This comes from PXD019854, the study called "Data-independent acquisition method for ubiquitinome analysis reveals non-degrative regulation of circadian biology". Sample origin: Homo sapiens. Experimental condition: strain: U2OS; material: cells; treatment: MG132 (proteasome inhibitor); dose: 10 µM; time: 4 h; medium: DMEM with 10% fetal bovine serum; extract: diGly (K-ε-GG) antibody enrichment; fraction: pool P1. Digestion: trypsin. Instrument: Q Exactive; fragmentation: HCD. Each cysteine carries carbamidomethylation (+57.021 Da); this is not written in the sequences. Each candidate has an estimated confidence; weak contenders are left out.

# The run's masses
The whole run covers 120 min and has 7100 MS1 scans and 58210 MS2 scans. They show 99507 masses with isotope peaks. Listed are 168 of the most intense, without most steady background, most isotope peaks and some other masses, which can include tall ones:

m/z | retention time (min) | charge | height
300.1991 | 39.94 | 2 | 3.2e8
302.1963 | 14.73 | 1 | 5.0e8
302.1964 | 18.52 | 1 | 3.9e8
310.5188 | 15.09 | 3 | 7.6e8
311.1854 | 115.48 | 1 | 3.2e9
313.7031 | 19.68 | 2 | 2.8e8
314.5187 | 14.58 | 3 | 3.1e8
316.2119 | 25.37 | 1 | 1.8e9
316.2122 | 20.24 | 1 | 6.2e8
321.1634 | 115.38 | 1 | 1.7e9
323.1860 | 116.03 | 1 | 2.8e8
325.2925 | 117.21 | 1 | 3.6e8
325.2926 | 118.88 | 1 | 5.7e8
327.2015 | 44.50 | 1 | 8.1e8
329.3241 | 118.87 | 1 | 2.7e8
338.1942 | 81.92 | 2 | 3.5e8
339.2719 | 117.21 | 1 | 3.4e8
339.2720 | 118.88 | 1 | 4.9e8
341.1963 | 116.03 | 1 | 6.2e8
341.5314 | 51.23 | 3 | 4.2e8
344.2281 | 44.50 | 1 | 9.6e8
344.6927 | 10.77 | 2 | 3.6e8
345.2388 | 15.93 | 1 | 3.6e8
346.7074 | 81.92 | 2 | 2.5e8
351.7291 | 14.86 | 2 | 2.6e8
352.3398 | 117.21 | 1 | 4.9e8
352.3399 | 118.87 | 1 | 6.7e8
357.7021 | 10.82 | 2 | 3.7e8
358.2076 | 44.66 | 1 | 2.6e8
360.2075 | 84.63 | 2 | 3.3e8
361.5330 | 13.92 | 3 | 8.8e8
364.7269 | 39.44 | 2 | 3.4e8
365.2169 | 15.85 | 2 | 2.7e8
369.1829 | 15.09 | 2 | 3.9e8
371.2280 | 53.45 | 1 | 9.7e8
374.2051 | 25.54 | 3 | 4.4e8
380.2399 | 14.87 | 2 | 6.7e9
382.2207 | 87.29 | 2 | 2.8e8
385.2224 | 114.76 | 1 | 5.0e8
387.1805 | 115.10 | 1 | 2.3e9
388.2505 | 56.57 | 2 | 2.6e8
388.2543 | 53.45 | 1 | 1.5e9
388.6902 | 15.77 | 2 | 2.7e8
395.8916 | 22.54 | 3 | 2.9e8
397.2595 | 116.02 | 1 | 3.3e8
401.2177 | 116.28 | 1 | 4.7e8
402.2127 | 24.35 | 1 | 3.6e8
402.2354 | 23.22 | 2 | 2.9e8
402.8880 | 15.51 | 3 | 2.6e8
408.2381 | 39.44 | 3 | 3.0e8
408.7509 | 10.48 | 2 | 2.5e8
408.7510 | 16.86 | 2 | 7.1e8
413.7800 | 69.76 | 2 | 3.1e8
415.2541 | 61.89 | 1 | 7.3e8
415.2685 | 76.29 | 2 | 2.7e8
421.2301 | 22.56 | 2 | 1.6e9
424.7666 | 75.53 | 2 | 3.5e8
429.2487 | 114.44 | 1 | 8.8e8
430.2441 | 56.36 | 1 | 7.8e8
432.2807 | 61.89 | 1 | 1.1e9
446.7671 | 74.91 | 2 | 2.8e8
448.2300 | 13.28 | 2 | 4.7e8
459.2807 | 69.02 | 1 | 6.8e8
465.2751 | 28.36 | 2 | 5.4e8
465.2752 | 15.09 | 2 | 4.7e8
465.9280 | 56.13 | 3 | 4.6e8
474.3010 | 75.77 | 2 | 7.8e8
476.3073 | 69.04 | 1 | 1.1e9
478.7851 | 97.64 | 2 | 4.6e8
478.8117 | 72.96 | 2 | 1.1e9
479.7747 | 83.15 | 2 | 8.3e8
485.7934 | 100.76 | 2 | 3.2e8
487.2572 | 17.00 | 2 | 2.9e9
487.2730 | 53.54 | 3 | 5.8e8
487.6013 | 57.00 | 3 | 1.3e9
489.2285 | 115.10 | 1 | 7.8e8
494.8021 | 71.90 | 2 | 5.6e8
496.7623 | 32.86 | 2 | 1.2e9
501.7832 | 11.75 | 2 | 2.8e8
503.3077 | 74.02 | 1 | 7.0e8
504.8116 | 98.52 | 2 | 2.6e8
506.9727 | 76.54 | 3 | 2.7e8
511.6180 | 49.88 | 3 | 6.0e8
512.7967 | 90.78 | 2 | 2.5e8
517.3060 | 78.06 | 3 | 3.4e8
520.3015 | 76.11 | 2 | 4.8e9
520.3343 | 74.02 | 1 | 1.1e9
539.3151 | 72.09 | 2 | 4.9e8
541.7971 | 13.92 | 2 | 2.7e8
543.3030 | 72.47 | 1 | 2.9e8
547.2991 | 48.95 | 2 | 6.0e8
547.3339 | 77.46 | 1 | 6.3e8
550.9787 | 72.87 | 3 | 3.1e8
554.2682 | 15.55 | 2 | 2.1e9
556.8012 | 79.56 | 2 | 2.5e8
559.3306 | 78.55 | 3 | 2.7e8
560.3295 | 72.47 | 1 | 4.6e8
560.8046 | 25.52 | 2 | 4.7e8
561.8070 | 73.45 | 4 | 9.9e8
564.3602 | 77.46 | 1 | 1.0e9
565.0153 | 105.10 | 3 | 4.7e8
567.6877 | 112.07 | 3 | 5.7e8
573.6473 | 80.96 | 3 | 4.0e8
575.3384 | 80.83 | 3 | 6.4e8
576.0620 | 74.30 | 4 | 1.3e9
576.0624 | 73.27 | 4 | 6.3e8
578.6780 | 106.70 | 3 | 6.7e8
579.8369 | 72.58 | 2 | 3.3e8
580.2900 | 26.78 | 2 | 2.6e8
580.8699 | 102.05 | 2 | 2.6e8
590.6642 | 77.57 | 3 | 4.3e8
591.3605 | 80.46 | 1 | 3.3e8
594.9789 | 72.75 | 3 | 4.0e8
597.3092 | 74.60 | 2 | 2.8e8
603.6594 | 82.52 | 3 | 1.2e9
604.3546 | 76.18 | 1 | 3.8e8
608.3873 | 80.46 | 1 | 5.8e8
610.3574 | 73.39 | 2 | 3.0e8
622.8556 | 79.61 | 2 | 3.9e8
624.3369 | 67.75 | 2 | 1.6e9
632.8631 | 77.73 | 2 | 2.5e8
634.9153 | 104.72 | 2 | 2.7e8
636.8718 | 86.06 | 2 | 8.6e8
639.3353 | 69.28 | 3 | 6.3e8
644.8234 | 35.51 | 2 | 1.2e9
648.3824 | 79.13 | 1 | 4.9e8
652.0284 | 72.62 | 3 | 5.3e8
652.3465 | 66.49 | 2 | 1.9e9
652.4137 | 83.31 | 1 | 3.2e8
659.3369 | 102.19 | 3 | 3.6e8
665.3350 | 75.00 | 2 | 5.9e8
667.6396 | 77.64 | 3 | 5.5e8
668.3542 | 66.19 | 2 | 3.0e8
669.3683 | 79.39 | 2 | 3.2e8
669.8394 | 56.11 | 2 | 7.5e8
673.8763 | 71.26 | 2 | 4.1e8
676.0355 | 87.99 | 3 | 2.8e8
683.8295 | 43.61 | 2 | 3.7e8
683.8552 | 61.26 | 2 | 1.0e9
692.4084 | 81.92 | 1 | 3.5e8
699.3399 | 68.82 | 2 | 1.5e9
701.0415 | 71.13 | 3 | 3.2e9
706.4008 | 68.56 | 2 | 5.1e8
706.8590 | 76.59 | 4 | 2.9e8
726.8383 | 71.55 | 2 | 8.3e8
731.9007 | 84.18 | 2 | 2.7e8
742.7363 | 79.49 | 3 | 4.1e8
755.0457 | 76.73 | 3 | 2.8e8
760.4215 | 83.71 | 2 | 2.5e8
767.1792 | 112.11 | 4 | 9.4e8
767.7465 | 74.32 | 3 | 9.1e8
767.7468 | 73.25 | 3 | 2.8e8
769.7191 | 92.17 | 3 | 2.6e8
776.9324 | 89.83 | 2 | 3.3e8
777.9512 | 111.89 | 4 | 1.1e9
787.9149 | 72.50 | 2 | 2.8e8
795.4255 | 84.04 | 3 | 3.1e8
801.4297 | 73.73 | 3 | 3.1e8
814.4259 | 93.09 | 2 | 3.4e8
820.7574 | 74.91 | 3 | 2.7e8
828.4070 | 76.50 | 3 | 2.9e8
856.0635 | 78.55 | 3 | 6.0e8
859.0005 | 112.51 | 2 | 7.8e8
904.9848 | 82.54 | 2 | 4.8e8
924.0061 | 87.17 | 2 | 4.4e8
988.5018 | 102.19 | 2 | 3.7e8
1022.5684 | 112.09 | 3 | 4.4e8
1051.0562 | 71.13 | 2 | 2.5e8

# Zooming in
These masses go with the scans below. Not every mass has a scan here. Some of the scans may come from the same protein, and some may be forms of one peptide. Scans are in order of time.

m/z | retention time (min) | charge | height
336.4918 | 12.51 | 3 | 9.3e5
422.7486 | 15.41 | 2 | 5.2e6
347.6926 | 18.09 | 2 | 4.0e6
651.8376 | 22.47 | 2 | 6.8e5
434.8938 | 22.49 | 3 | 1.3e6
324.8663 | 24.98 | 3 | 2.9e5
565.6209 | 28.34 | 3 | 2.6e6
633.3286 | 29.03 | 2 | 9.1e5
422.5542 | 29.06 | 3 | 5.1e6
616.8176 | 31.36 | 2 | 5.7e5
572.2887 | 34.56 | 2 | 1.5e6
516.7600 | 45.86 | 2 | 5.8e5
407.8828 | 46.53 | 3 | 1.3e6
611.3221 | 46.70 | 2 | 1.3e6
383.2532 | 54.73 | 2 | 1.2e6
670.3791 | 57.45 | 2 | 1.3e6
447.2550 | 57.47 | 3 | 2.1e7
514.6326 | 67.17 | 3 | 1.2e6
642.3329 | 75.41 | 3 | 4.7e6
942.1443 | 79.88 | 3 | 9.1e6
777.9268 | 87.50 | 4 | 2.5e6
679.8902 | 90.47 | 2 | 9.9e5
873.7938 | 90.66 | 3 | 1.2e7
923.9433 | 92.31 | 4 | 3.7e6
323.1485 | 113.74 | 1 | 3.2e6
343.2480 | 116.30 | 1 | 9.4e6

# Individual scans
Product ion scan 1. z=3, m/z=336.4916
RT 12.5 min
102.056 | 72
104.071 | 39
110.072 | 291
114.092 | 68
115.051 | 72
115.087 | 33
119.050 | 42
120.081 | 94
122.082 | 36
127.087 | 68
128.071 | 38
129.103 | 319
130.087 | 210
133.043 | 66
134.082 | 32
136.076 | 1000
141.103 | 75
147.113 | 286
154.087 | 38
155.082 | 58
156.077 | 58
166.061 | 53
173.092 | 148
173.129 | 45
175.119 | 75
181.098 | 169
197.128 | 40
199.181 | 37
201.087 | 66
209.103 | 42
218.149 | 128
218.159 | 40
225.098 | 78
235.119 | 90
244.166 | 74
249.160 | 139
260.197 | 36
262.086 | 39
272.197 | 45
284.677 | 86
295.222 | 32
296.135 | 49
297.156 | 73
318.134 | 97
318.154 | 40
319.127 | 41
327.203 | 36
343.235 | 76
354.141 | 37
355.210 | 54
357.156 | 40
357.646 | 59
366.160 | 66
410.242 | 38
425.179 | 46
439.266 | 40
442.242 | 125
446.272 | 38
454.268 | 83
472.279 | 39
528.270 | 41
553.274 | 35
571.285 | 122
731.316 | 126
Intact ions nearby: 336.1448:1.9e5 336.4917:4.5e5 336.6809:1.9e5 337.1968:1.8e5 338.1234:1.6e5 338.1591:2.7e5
Likeliest peptide: LYCESHAK (prob. 99%)
Protein: PDZ and LIM domain protein 4 (PDLIM4, P50479)
Marked peaks:
136.076 → immonium Y
129.103 → y1-H2O
110.072 → immonium H
147.113 → y1
130.087 → y1-NH3
249.160 → a2
218.149 → y2
731.316 → y6
442.242 → y4
571.285 → y5
225.098 → internal-SH
102.056 → immonium E
133.043 → immonium C(cam)
366.160 → y6²⁺
357.646 → y6-NH3²⁺
355.210 → y3
296.135 → internal-SHA
425.179 → internal-ESHA
209.103 → internal-HA
357.156 → y6-H2O²⁺
354.141 → internal-ESH
553.274 → y5-H2O

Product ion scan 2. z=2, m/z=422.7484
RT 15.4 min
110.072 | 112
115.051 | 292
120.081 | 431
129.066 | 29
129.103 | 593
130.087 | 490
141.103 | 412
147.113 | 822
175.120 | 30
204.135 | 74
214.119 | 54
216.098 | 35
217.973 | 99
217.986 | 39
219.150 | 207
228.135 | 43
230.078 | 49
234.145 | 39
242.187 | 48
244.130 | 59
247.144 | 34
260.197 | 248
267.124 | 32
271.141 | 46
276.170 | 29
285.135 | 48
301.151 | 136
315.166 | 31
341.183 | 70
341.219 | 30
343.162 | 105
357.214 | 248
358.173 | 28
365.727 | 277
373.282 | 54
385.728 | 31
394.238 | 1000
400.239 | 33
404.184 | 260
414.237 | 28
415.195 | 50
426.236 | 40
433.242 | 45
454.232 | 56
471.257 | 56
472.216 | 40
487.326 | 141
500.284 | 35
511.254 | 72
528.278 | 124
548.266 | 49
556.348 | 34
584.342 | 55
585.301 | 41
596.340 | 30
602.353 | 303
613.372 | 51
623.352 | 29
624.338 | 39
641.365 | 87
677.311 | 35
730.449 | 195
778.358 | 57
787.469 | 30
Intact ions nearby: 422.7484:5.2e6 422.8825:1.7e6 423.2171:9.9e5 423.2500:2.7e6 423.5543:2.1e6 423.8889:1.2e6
Likeliest peptide: KNDNLLK (prob. 55%); or NKDNLLK (prob. 40%)
Protein: POTE ankyrin domain family member E (POTEE, Q6S8J3) (or a close relative), if the peptide is right
Marked peaks for the first candidate:
147.113 → y1
129.103 → y1-H2O
130.087 → y1-NH3
602.353 → y5
260.197 → y2
487.326 → y4
343.162 → internal-DNL
341.183 → b6-NH3²⁺
584.342 → y5-H2O
373.282 → y3
242.187 → y2-H2O
585.301 → b5
472.216 → b4
341.219 → internal-NLL
358.173 → b3
414.237 → prec-NH3²⁺

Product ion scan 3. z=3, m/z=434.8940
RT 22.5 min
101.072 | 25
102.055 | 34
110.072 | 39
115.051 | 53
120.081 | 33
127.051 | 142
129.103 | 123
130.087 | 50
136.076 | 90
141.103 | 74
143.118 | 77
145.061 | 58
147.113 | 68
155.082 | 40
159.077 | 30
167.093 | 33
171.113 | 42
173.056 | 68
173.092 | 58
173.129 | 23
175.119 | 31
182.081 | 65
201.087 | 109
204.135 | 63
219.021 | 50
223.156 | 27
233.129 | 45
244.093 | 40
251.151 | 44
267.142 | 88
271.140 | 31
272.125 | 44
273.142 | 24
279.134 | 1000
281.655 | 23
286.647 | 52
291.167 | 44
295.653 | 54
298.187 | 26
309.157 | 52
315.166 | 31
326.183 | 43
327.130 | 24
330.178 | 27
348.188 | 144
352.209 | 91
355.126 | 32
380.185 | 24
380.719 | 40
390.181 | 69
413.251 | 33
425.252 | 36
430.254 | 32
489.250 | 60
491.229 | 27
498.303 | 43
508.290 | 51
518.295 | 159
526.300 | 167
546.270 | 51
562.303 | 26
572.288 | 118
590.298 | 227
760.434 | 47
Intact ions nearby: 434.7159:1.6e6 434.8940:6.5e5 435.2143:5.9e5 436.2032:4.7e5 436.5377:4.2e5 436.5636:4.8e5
Likeliest peptide: GDAEAVK[GG]GIGSGK (prob. 99%)
Protein: Legumain (LGMN, Q99538)
Marked peaks:
518.295 → y6
348.188 → y4
129.103 → y1-H2O
173.056 → b2
147.113 → y1
204.135 → y2
145.061 → a2
130.087 → y1-NH3
760.434 → y7
291.167 → y3
380.719 → y7²⁺
244.093 → b3
102.055 → immonium E
355.126 → b4-H2O
430.254 → y8²⁺
330.178 → y4-H2O

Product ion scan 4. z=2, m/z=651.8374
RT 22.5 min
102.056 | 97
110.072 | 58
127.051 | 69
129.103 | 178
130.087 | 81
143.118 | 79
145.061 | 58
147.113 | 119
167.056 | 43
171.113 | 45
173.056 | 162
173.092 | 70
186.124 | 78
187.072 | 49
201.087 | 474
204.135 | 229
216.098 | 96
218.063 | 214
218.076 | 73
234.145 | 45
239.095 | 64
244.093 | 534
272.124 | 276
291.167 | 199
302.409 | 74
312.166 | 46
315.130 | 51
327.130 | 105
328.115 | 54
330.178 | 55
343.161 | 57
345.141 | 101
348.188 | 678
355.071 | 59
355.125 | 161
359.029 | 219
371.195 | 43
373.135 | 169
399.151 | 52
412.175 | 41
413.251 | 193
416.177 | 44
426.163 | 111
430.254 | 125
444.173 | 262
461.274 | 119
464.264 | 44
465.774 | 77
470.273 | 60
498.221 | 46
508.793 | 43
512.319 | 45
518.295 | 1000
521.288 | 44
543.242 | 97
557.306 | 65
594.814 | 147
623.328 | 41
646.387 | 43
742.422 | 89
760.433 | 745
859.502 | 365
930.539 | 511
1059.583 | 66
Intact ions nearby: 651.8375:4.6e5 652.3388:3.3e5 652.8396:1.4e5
The same neutral mass as scan 3, at another charge and at about the same time. Shared peaks include that scan's b3, y1, y2, y3, y4, y6, y7 and y8²⁺.
Likeliest peptide: GDAEAVK[GG]GIGSGK (prob. 99%)
Protein: Legumain (LGMN, Q99538)
Marked peaks:
518.295 → y6
760.433 → y7
348.188 → y4
244.093 → b3
930.539 → y9
201.087 → internal-AE
859.502 → y8
272.124 → internal-AEA
444.173 → b5
204.135 → y2
291.167 → y3
413.251 → internal-AVK[GG]
129.103 → y1-H2O
373.135 → b4
173.056 → b2
355.125 → b4-H2O
430.254 → y8²⁺
461.274 → y5
147.113 → y1
426.163 → b5-H2O
345.141 → a4
102.056 → immonium E
543.242 → b6
216.098 → a3
742.422 → y7-H2O
130.087 → y1-NH3
143.118 → internal-AV-CO
186.124 → y2-H2O
465.774 → y9²⁺
173.092 → internal-AE-CO
1059.583 → y10
557.306 → y11-NH3²⁺
470.273 → internal-AVK[GG]G
145.061 → a2
330.178 → y4-H2O
187.072 → internal-DA
171.113 → internal-AV
512.319 → internal-VK[GG]GI
521.288 → y10-H2O²⁺
416.177 → a5
371.195 → internal-AEAV
623.328 → y12²⁺

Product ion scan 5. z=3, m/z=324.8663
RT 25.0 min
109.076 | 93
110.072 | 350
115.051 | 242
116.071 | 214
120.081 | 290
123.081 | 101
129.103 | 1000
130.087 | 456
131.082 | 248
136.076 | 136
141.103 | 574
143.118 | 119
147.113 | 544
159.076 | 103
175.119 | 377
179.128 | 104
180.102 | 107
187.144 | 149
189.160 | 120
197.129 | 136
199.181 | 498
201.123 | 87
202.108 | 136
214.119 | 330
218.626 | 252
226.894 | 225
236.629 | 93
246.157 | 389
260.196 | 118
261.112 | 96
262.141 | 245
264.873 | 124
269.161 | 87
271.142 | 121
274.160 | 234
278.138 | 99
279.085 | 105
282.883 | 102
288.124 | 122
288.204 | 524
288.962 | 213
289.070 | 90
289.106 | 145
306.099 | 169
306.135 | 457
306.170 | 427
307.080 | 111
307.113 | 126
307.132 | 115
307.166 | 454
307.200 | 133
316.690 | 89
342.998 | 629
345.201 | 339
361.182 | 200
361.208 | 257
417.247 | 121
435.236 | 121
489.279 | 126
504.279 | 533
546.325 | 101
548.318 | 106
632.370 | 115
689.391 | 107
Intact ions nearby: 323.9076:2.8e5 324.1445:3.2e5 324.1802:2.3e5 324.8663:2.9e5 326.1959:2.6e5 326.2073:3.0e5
Likeliest peptide: KKNDNLLK (prob. 30%)
Protein: POTE ankyrin domain family member E (POTEE, Q6S8J3) (or a close relative), if the peptide is right
Marked peaks:
129.103 → b2²⁺
147.113 → y1
130.087 → y1-NH3
187.144 → y3²⁺
260.196 → y2

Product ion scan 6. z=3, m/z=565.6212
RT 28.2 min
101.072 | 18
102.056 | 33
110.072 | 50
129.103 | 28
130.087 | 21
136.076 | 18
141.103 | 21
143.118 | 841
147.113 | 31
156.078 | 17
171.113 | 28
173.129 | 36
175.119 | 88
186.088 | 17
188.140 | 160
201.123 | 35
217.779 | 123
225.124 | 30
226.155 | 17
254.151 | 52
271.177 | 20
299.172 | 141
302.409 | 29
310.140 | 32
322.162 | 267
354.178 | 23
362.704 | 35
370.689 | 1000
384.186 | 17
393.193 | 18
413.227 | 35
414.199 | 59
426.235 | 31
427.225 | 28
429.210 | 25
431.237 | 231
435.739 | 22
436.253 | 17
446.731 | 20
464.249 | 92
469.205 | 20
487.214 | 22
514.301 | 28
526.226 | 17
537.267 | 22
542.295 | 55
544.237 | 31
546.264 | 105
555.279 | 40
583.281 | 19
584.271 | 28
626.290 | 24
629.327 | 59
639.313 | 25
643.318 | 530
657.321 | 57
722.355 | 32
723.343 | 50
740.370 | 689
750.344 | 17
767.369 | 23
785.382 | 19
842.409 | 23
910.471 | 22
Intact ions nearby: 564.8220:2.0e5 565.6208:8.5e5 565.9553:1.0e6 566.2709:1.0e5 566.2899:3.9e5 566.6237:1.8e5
Likeliest peptide: not identified

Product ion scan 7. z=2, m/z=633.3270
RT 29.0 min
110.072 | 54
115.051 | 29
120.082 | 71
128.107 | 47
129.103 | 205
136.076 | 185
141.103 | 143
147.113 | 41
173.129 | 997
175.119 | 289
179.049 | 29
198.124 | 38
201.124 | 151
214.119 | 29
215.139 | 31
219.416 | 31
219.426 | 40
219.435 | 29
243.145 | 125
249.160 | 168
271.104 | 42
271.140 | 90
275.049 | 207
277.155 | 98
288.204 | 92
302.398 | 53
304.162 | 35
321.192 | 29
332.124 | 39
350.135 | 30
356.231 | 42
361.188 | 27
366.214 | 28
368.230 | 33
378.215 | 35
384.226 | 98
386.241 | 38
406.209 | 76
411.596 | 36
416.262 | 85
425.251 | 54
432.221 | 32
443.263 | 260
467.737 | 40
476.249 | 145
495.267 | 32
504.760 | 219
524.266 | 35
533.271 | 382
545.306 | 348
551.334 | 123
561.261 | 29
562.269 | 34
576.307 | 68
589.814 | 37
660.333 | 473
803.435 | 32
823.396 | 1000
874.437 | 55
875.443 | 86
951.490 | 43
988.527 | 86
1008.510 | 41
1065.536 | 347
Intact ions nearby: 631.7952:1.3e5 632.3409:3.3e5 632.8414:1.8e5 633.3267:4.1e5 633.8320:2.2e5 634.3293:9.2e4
Likeliest peptide: SIK[GG]YDEQIR (prob. 99%)
Protein: Ubiquitin carboxyl-terminal hydrolase 24 (USP24, Q9UPU5)
Marked peaks:
823.396 → y6
173.129 → a2
660.333 → y5
533.271 → y7²⁺
545.306 → y4
1065.536 → y7
175.119 → y1
443.263 → b3
136.076 → immonium Y
201.124 → b2
288.204 → y2
416.262 → y3
406.209 → internal-K[GG]Y
425.251 → b3-H2O
356.231 → internal-IK[GG]
589.814 → y8²⁺
378.215 → internal-K[GG]Y-CO
524.266 → y7-H2O²⁺

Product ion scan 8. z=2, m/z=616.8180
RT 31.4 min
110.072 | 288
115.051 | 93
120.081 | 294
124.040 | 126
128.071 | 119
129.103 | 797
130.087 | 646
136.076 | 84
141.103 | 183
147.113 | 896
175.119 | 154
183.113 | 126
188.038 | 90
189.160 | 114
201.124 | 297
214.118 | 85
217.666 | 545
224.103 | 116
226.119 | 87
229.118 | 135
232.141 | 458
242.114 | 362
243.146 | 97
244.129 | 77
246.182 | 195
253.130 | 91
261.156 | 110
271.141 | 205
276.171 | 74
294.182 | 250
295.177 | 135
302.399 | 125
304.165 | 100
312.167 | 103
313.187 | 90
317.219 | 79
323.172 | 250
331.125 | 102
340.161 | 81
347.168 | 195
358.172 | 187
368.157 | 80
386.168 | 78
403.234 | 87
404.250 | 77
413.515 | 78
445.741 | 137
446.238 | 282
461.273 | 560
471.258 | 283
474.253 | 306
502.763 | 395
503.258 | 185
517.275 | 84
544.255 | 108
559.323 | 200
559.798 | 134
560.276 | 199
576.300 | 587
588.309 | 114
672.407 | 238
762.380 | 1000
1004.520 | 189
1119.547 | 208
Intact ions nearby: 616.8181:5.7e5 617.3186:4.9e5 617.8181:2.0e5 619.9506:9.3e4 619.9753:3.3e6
Likeliest peptide: IDK[GG]WDGSAVK (prob. 99%)
Protein: Signal peptidase complex subunit 2 (SPCS2, Q15005)
Marked peaks:
762.380 → y7
147.113 → y1
129.103 → y1-H2O
130.087 → y1-NH3
576.300 → y6
461.273 → y5
502.763 → y8²⁺
201.124 → a2
471.258 → b3
1119.547 → y9
560.276 → y9²⁺
246.182 → y2
1004.520 → y8
358.172 → internal-DK[GG]
229.118 → b2
544.255 → internal-DK[GG]W
331.125 → internal-DGSA
317.219 → y3
404.250 → y4

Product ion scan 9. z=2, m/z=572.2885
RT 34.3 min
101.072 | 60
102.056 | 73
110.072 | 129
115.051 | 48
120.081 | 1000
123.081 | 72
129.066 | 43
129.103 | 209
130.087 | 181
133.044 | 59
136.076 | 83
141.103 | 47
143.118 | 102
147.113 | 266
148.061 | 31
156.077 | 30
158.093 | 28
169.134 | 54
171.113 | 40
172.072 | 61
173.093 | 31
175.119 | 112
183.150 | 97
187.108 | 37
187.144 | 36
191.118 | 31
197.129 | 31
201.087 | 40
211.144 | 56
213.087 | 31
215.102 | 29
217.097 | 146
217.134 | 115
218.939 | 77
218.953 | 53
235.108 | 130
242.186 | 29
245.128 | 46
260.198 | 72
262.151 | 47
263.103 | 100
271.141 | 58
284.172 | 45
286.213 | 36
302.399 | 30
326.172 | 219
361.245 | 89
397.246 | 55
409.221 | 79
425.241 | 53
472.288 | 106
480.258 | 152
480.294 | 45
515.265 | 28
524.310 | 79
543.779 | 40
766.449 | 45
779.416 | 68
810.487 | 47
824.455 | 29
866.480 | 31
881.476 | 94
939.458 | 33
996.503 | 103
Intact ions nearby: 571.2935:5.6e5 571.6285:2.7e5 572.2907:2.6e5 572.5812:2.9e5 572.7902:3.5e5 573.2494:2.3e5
Likeliest peptide: FDDK[GG]YTLK (prob. 99%)
Protein: Signal peptidase complex subunit 2 (SPCS2, Q15005)
Marked peaks:
120.081 → immonium F
147.113 → y1
129.103 → y1-H2O
130.087 → y1-NH3
235.108 → a2
996.503 → y7
263.103 → b2
881.476 → y6
361.245 → y3
136.076 → immonium Y
524.310 → y4
260.198 → y2
766.449 → y5
242.186 → y2-H2O

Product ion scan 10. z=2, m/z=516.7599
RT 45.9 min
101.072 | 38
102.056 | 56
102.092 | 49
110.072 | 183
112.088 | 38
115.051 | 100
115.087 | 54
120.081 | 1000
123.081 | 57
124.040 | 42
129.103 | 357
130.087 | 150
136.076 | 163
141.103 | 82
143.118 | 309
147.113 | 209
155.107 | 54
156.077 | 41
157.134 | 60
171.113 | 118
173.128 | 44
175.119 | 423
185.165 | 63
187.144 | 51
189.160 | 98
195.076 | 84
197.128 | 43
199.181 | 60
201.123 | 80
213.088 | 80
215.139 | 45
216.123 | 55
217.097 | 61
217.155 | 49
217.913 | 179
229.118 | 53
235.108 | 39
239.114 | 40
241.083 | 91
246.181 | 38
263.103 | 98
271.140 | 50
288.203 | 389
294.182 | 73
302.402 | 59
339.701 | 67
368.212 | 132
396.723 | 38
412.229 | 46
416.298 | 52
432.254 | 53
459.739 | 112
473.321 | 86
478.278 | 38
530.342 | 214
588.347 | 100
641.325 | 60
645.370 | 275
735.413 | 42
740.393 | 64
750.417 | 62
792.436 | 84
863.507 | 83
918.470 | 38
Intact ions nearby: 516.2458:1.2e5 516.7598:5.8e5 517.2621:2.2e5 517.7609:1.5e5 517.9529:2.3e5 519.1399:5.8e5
Likeliest peptide: [Gln->pyro-Glu]-QEFDK[GG]LR (prob. 99%)
Protein: E3 ubiquitin-protein ligase TRIM35 (TRIM35, Q9UPQ4)
Marked peaks:
120.081 → immonium F
175.119 → y1
288.203 → y2
645.370 → y4
530.342 → y3
241.083 → b2
792.436 → y5
213.088 → a2
102.056 → immonium E
112.088 → immonium R-NH3
101.072 → immonium Q
396.723 → y5²⁺

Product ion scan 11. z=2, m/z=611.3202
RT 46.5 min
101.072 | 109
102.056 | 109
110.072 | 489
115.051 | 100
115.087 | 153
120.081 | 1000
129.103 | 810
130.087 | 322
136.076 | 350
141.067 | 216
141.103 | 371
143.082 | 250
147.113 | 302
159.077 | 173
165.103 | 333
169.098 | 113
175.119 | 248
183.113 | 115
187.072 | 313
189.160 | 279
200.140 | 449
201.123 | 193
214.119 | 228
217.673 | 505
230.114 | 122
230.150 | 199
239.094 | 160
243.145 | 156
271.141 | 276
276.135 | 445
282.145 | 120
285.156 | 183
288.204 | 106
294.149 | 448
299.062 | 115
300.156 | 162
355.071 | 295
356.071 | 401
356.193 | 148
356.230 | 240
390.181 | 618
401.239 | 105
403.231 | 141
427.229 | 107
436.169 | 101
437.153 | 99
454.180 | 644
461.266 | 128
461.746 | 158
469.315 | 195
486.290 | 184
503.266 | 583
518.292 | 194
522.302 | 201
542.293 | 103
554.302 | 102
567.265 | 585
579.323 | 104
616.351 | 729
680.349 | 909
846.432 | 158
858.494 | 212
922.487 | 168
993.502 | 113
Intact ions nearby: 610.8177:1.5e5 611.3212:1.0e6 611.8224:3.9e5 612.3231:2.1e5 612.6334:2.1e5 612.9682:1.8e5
Likeliest peptide: ADLK[GG]LLCM[Oxidation]K (prob. 99%)
Protein: Telomerase protein component 1 (TEP1, Q99973)
Marked peaks:
680.349 → y5
129.103 → y1-H2O
616.351 → y5-CH4SO
454.180 → y3
390.181 → y3-CH4SO
567.265 → y4
503.266 → y4-CH4SO
294.149 → y2
130.087 → y1-NH3
187.072 → b2
147.113 → y1
858.494 → y6-CH4SO
230.150 → y2-CH4SO
469.315 → internal-LK[GG]L
518.292 → y7²⁺
486.290 → y7-CH4SO²⁺
159.077 → a2
922.487 → y6
300.156 → b3
461.746 → y6²⁺
282.145 → b3-H2O
579.323 → prec-CH4SO²⁺
542.293 → b4
436.169 → y3-H2O
437.153 → y3-NH3

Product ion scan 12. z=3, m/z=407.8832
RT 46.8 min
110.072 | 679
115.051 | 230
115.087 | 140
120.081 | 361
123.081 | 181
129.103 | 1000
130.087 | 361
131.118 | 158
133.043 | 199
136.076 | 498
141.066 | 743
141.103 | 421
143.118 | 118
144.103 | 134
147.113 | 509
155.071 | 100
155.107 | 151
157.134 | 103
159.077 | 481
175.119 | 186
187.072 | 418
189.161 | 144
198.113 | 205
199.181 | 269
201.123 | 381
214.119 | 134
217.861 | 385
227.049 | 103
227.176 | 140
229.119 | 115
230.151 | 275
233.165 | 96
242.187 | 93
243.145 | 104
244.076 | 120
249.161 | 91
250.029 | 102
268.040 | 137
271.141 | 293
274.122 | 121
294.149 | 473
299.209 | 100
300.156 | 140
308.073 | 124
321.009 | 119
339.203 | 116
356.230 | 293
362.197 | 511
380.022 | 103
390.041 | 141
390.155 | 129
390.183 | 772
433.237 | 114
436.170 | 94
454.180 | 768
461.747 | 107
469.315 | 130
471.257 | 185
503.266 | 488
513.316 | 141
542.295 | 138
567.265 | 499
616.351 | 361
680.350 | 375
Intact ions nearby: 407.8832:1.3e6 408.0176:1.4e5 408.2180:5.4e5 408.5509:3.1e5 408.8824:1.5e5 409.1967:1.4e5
The same neutral mass as scan 11, in a different charge state and at about the same time. The peaks in common include scan 11's b3, b4, y1, y2, y3, y4, y5 and y6²⁺.
Likeliest peptide: ADLK[GG]LLCM[Oxidation]K (prob. 99%)
Protein: Telomerase protein component 1 (TEP1, Q99973)
Marked peaks:
129.103 → y1-H2O
390.183 → y3-CH4SO
454.180 → y3
147.113 → y1
567.265 → y4
503.266 → y4-CH4SO
159.077 → a2
294.149 → y2
187.072 → b2
680.350 → y5
130.087 → y1-NH3
616.351 → y5-CH4SO
230.151 → y2-CH4SO
133.043 → immonium C(cam)
471.257 → internal-DLK[GG]
300.156 → b3
542.295 → b4
469.315 → internal-LK[GG]L
461.747 → y6²⁺
436.170 → y3-H2O

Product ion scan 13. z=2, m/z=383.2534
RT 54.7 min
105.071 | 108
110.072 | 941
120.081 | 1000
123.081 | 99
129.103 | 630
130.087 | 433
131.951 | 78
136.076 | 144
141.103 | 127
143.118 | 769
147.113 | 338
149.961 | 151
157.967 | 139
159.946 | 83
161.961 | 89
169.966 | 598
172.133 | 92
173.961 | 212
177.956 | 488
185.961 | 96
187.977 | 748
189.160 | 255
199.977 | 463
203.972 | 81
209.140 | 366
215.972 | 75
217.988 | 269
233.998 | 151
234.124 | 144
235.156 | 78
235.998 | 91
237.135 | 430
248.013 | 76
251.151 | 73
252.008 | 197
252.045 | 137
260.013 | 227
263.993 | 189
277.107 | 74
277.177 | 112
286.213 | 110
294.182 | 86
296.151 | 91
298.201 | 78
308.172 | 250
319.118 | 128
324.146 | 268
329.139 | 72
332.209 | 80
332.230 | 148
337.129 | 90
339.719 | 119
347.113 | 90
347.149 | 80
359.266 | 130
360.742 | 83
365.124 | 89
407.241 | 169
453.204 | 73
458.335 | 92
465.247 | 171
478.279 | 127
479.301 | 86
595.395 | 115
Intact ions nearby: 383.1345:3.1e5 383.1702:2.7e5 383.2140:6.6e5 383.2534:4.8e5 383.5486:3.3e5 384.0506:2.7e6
Likeliest peptide: none found

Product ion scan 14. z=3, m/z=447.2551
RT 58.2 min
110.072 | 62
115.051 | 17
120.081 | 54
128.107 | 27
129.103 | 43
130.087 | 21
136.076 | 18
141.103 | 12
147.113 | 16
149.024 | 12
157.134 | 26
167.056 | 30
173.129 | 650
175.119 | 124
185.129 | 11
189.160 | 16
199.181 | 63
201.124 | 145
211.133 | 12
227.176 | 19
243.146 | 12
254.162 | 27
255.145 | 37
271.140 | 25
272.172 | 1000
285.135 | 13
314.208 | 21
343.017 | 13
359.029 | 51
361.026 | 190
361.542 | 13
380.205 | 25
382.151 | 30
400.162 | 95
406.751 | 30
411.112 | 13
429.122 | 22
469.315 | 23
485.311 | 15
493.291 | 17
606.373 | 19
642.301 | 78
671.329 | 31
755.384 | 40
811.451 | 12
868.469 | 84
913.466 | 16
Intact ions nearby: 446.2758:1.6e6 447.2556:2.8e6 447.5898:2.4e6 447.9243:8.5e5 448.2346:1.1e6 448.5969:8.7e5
Likeliest peptide: SLLIK[GG]HFDPR (prob. 99%)
Protein: Negative elongation factor C/D (NELFCD, Q8IXH7)
Marked peaks:
272.172 → y2
173.129 → a2
201.124 → b2
175.119 → y1
400.162 → internal-HFD
642.301 → internal-K[GG]HFD
199.181 → internal-LL-CO
110.072 → immonium H
120.081 → immonium F
255.145 → y2-NH3
671.329 → y5
254.162 → y2-H2O
380.205 → internal-K[GG]H
469.315 → internal-LIK[GG]
314.208 → b3
606.373 → internal-LIK[GG]H
227.176 → internal-LL
493.291 → internal-IK[GG]H
913.466 → y6
285.135 → internal-HF

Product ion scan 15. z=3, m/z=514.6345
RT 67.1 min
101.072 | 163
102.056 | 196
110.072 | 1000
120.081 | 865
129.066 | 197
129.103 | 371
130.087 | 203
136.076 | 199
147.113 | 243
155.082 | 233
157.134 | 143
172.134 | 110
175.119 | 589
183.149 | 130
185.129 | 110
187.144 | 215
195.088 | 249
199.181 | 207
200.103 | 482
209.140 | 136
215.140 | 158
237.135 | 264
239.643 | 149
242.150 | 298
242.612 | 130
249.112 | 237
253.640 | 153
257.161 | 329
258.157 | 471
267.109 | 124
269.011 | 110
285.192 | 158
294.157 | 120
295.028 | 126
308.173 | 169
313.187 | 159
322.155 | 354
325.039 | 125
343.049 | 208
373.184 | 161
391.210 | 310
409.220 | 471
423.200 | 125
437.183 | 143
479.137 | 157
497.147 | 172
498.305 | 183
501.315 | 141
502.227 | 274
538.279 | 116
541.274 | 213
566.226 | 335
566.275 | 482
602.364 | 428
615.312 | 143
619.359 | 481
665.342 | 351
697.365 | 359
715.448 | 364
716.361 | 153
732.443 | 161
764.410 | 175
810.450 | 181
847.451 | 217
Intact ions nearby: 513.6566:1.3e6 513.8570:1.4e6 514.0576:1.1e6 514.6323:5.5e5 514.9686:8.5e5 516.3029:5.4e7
Likeliest peptide: HGLTPLLLGVHEQK (prob. 99%)
Protein: POTE ankyrin domain family member E (POTEE, Q6S8J3) (or a close relative)
Marked peaks:
110.072 → immonium H
619.359 → b6
409.220 → b4
129.103 → y1-H2O
697.365 → y6
257.161 → y2-H2O
391.210 → b4-H2O
195.088 → b2
147.113 → y1
541.274 → y4
130.087 → y1-NH3
102.056 → immonium E
810.450 → y7
308.173 → b3
101.072 → immonium Q
732.443 → b7
253.640 → b5²⁺
501.315 → b10²⁺
423.200 → internal-GVHE
294.157 → internal-GVH

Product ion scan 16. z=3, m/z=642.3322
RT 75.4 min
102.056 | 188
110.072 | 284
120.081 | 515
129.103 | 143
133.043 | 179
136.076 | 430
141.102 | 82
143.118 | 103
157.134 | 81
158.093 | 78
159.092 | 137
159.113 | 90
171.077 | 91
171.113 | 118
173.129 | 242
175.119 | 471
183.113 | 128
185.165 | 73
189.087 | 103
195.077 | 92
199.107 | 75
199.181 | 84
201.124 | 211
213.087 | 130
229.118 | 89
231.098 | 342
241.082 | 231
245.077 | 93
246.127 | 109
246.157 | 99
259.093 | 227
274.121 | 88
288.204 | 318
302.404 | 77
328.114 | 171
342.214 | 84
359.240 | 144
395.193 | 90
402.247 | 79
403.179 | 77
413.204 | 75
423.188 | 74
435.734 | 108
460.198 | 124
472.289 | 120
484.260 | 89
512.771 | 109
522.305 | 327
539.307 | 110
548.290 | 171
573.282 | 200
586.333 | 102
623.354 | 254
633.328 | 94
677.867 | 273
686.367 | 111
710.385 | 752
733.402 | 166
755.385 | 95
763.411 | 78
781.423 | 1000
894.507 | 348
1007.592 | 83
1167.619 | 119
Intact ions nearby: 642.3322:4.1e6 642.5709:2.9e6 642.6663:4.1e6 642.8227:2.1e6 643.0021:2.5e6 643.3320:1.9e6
Likeliest peptide: EESLGK[GG]CLLASTYLAR (prob. 99%)
Protein: Ubiquitin carboxyl-terminal hydrolase 24 (USP24, Q9UPU5)
Marked peaks:
781.423 → y7
710.385 → y6
175.119 → y1
136.076 → immonium Y
894.507 → y8
231.098 → a2
522.305 → y4
623.354 → y5
173.129 → internal-SL-CO
241.082 → b2-H2O
259.093 → b2
201.124 → internal-SL
573.282 → internal-LGK[GG]C
102.056 → a1
133.043 → immonium C(cam)
328.114 → b3-H2O
359.240 → y3
183.113 → internal-SL-H2O
460.198 → internal-GK[GG]C
1167.619 → y10
171.113 → internal-LG
246.127 → internal-CL-CO
189.087 → internal-ST
143.118 → internal-LG-CO
246.157 → y2
171.077 → internal-ST-H2O
274.121 → internal-CL
342.214 → y3-NH3
1007.592 → y9
763.411 → y7-H2O
158.093 → y1-NH3
403.179 → internal-K[GG]C
423.188 → internal-ASTY

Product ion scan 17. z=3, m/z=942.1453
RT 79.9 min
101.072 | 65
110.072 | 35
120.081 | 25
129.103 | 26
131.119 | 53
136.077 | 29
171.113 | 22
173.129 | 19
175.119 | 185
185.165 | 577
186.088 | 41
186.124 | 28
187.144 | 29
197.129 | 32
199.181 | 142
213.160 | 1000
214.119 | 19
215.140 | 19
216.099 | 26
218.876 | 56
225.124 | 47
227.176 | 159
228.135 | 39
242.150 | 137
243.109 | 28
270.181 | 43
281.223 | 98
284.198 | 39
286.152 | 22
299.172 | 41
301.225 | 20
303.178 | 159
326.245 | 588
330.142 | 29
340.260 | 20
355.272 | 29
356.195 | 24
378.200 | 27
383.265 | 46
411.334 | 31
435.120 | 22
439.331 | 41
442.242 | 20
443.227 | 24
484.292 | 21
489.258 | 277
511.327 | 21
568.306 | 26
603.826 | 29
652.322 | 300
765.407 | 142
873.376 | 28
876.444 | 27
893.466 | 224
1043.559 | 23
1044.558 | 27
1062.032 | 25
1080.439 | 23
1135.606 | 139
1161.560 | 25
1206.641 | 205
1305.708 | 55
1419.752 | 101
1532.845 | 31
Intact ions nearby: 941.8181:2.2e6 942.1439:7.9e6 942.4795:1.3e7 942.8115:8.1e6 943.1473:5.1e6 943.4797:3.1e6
Likeliest peptide: VILLGQSM[Oxidation]DDGM[Oxidation]INVAK[GG]QLYWQR (prob. 99%)
Protein: Telomerase protein component 1 (TEP1, Q99973)
Marked peaks:
213.160 → b2
326.245 → b3
185.165 → a2
652.322 → y4
489.258 → y3
893.466 → y6
1206.641 → y8
175.119 → y1
227.176 → internal-IL
303.178 → y2
765.407 → y5
199.181 → internal-IL-CO
1135.606 → y7
242.150 → internal-QL
1419.752 → y10
101.072 → immonium Q
1305.708 → y9
186.088 → internal-GQ
299.172 → internal-LGQ
439.331 → b4
228.135 → internal-IN
284.198 → internal-LLG
411.334 → a4
1532.845 → y11
136.077 → immonium Y
603.826 → y8²⁺
186.124 → internal-NV-CO
876.444 → y6-NH3
568.306 → y7²⁺
216.099 → internal-QS
435.120 → internal-M[Oxidation]DDG
171.113 → internal-LG
286.152 → y2-NH3
484.292 → internal-K[GG]QL
442.242 → internal-AK[GG]Q
340.260 → internal-ILL
214.119 → internal-NV

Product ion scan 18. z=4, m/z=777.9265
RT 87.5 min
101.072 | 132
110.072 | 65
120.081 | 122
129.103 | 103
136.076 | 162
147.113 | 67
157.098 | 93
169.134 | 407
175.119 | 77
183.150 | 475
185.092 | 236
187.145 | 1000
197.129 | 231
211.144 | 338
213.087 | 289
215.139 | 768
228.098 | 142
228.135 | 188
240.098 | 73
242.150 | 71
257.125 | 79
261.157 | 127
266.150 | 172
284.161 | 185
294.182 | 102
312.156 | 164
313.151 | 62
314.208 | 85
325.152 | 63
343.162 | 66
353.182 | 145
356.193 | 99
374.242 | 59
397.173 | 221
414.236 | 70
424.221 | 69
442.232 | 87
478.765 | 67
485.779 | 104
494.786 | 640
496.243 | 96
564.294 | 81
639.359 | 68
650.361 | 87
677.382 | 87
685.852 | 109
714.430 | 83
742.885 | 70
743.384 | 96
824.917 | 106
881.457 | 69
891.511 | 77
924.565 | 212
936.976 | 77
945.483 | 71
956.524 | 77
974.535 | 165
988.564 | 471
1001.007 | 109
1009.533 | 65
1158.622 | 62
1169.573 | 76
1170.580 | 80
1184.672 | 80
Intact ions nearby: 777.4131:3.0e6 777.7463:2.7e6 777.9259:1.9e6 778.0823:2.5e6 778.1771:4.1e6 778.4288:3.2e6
Likeliest peptide: ASSPVPLPPVTHLDLTPSPDVPLTIM[Oxidation]K[GG]R (prob. 90%)
Protein: Legumain (LGMN, Q99538)
Marked peaks:
494.786 → y7²⁺
988.564 → y7
397.173 → internal-PSPD
924.565 → y7-CH4SO
284.161 → internal-SPV
266.150 → internal-SPV-H2O
312.156 → internal-PDV
228.098 → b3-H2O
485.779 → y7-H2O²⁺
294.182 → internal-PVP
496.243 → internal-PSPDV
677.382 → y4
650.361 → y10²⁺
442.232 → b5
714.430 → y5-CH4SO
564.294 → y3
175.119 → y1
891.511 → y6
414.236 → a5
424.221 → b5-H2O
343.162 → b4
110.072 → immonium H
325.152 → b4-H2O
Apparently also in the isolation window: TLVQQLYTTLCIEQHQLNK (3+), giving y1 147.113, b2 215.139, y2 261.157, b3 314.208, y3 374.242, y5 639.359, y9 1169.573

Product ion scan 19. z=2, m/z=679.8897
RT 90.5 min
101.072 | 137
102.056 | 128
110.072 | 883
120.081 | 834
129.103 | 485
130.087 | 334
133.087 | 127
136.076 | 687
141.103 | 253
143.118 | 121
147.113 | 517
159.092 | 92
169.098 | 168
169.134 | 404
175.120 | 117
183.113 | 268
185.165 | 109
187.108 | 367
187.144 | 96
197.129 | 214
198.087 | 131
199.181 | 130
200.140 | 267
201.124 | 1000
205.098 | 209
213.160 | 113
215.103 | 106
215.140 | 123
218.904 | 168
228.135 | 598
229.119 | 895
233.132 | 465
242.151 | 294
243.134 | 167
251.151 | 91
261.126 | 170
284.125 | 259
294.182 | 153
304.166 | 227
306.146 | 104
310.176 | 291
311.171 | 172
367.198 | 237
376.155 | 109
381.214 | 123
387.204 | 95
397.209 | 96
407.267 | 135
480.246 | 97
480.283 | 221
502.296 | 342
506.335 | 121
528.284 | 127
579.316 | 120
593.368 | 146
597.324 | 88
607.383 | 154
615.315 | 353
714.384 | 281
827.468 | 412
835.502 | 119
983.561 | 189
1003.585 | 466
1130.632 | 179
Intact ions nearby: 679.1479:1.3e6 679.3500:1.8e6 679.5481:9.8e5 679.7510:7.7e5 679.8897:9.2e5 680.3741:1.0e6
Likeliest peptide: GALNPADITVLFK (prob. 99%)
Protein: Negative elongation factor C/D (NELFCD, Q8IXH7)
Marked peaks:
120.081 → immonium F
147.113 → y1
129.103 → y1-H2O
1003.585 → y9
502.296 → y9²⁺
130.087 → y1-NH3
242.151 → b3
284.125 → internal-PAD
607.383 → y5
294.182 → y2
101.072 → a2
407.267 → y3
506.335 → y4
835.502 → y7
397.209 → internal-PADI
597.324 → internal-PADITV
Apparently also in the isolation window: VEFGVLVSFAYK (2+), giving b2 229.119, y2 310.176, y3 381.214, y4 528.284, y5 615.315, y6 714.384, y7 827.468, y9 983.561, y10 1130.632

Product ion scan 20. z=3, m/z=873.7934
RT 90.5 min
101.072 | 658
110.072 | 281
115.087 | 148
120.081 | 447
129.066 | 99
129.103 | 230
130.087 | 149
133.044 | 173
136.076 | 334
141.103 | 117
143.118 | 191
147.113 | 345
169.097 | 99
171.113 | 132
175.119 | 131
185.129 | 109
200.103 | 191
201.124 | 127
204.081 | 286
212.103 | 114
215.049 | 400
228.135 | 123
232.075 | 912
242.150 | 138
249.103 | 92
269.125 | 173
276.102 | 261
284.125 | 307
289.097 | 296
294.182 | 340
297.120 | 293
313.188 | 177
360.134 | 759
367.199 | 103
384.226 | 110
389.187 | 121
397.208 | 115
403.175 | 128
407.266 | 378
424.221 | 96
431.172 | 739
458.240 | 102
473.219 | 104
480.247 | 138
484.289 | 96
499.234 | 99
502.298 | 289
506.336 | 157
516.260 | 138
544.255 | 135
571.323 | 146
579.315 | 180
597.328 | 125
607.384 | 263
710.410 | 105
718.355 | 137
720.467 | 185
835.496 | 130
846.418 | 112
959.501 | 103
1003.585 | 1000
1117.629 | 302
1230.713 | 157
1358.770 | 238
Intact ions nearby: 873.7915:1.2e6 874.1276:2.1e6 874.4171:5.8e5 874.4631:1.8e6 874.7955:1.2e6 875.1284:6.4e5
Relative to scan 19, the neutral mass is about 1260.59 Da heavier. The peaks in common include that scan's y1, y2, y3, y4, y5, y7, y9 and y9²⁺.
Likeliest peptide: ACQALGAM[Oxidation]LSK[GG]GALNPADITVLFK (prob. 99%)
Protein: Negative elongation factor C/D (NELFCD, Q8IXH7)
Marked peaks:
1003.585 → y9
232.075 → b2
360.134 → b3
431.172 → b4
101.072 → immonium Q
120.081 → immonium F
407.266 → y3
147.113 → y1
294.182 → y2
284.125 → internal-PAD
1117.629 → y10
289.097 → internal-CQ
502.298 → y9²⁺
204.081 → a2
607.384 → y5
276.102 → internal-GAM[Oxidation]
1358.770 → y13
129.103 → y1-H2O
200.103 → internal-QA
143.118 → internal-LG-CO
720.467 → y6
313.188 → internal-QAL
133.044 → immonium C(cam)
506.336 → y4
1230.713 → y11
130.087 → y1-NH3
242.150 → internal-ALG
516.260 → a5
544.255 → b5
171.113 → internal-LG
835.496 → y7
403.175 → a4
201.124 → internal-LS
597.328 → internal-PADITV
228.135 → internal-LN
389.187 → internal-LGAM[Oxidation]
141.103 → internal-PA-CO
397.208 → internal-PADI
212.103 → internal-NP
185.129 → internal-AL
473.219 → internal-CQAL
458.240 → internal-SK[GG]GA
129.066 → internal-GA
169.097 → internal-PA
484.289 → internal-K[GG]GAL

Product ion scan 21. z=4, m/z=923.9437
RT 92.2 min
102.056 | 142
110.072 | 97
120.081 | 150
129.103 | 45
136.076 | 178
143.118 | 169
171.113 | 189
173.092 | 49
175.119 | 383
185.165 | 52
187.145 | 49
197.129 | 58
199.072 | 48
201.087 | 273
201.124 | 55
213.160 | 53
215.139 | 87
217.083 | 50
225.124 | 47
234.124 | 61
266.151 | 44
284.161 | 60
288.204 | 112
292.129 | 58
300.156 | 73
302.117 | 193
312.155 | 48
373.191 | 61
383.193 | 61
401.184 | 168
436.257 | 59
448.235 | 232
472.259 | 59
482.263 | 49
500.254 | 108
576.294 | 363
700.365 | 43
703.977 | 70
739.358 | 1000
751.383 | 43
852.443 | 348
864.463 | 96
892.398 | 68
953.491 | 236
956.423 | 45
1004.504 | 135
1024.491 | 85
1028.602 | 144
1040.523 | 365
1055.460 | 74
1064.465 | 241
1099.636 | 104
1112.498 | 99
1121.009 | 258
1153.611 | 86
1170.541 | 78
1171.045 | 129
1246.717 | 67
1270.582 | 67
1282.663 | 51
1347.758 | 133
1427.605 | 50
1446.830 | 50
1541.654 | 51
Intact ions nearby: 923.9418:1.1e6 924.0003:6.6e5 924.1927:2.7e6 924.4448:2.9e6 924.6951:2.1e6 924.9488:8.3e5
Likeliest peptide: AVETVHNLCCNENK[GG]GASELVAELSTLYQCIR (prob. 99%)
Protein: Negative elongation factor C/D (NELFCD, Q8IXH7)
Marked peaks:
739.358 → y5
175.119 → y1
1040.523 → y8
576.294 → y4
852.443 → y6
201.087 → internal-AE
1121.009 → b19²⁺
1064.465 → b18²⁺
953.491 → y7
448.235 → y3
171.113 → b2
136.076 → immonium Y
143.118 → a2
102.056 → immonium E
1171.045 → b20²⁺ M+1
288.204 → y2
1112.498 → b19-NH3²⁺
110.072 → immonium H
864.463 → b8
215.139 → internal-TL
1153.611 → y9
1024.491 → b9
1170.541 → b20²⁺
1055.460 → b18-H2O²⁺
300.156 → b3
892.398 → b14²⁺
1270.582 → b22²⁺
383.193 → b4-H2O
197.129 → internal-TL-H2O
292.129 → internal-YQ
201.124 → internal-TV
213.160 → internal-LV
185.165 → internal-LV-CO
1541.654 → b13
1427.605 → b12
217.083 → internal-SE
173.092 → internal-AE-CO
482.263 → b5-H2O
187.145 → internal-TL-CO
199.072 → internal-SE-H2O
956.423 → b16²⁺
751.383 → b7

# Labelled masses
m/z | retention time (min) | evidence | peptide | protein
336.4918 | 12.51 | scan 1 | LYCESHAK | PDLIM4
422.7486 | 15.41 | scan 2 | KNDNLLK (uncertain) | POTEE (or a close relative), if the peptide is right
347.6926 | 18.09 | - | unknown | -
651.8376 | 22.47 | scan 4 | GDAEAVK[GG]GIGSGK | LGMN
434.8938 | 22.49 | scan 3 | GDAEAVK[GG]GIGSGK | LGMN
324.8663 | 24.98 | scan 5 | KKNDNLLK (only a guess) | POTEE (or a close relative), if the peptide is right
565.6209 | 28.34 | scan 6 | unknown | -
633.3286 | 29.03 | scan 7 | SIK[GG]YDEQIR | USP24
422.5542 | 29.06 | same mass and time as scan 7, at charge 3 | SIK[GG]YDEQIR | USP24
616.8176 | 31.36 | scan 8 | IDK[GG]WDGSAVK | SPCS2
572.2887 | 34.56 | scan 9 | FDDK[GG]YTLK | SPCS2
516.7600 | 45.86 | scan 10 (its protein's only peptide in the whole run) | [Gln->pyro-Glu]-QEFDK[GG]LR | TRIM35 (rests on one peptide)
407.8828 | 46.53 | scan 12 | ADLK[GG]LLCM[Oxidation]K | TEP1
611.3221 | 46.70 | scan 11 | ADLK[GG]LLCM[Oxidation]K | TEP1
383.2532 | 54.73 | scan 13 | unknown | -
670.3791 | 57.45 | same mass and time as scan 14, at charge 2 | SLLIK[GG]HFDPR | NELFCD
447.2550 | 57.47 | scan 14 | SLLIK[GG]HFDPR | NELFCD
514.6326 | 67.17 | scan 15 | HGLTPLLLGVHEQK | POTEE (or a close relative)
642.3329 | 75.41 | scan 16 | EESLGK[GG]CLLASTYLAR | USP24
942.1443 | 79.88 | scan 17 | VILLGQSM[Oxidation]DDGM[Oxidation]INVAK[GG]QLYWQR | TEP1
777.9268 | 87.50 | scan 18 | ASSPVPLPPVTHLDLTPSPDVPLTIM[Oxidation]K[GG]R | LGMN
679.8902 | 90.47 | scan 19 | GALNPADITVLFK | NELFCD
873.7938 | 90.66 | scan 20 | ACQALGAM[Oxidation]LSK[GG]GALNPADITVLFK | NELFCD
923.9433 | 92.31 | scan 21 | AVETVHNLCCNENK[GG]GASELVAELSTLYQCIR | NELFCD
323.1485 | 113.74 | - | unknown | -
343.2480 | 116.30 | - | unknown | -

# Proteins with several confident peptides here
- Scans 3, 4 and 18: 2 peptides of Legumain (LGMN, Q99538). These scans cover residues 119-131 and 290-317 of its 433 residues.
- Scans 7 and 16: 2 peptides of Ubiquitin carboxyl-terminal hydrolase 24 (USP24, Q9UPU5). These scans cover residues 147-162 and 1897-1905 of its 2620 residues.
- Scans 8 and 9: 2 peptides of Signal peptidase complex subunit 2 (SPCS2, Q15005). These scans cover residues 48-57 and 166-173 of its 226 residues.
- Scans 11, 12 and 17: 2 peptides of Telomerase protein component 1 (TEP1, Q99973). These scans cover residues 782-804 and 2390-2398 of its 2627 residues.
- Scans 14, 19, 20 and 21: 4 peptides of Negative elongation factor C/D (NELFCD, Q8IXH7). These scans cover residues 121-130, 292-315 and 389-419 of its 590 residues.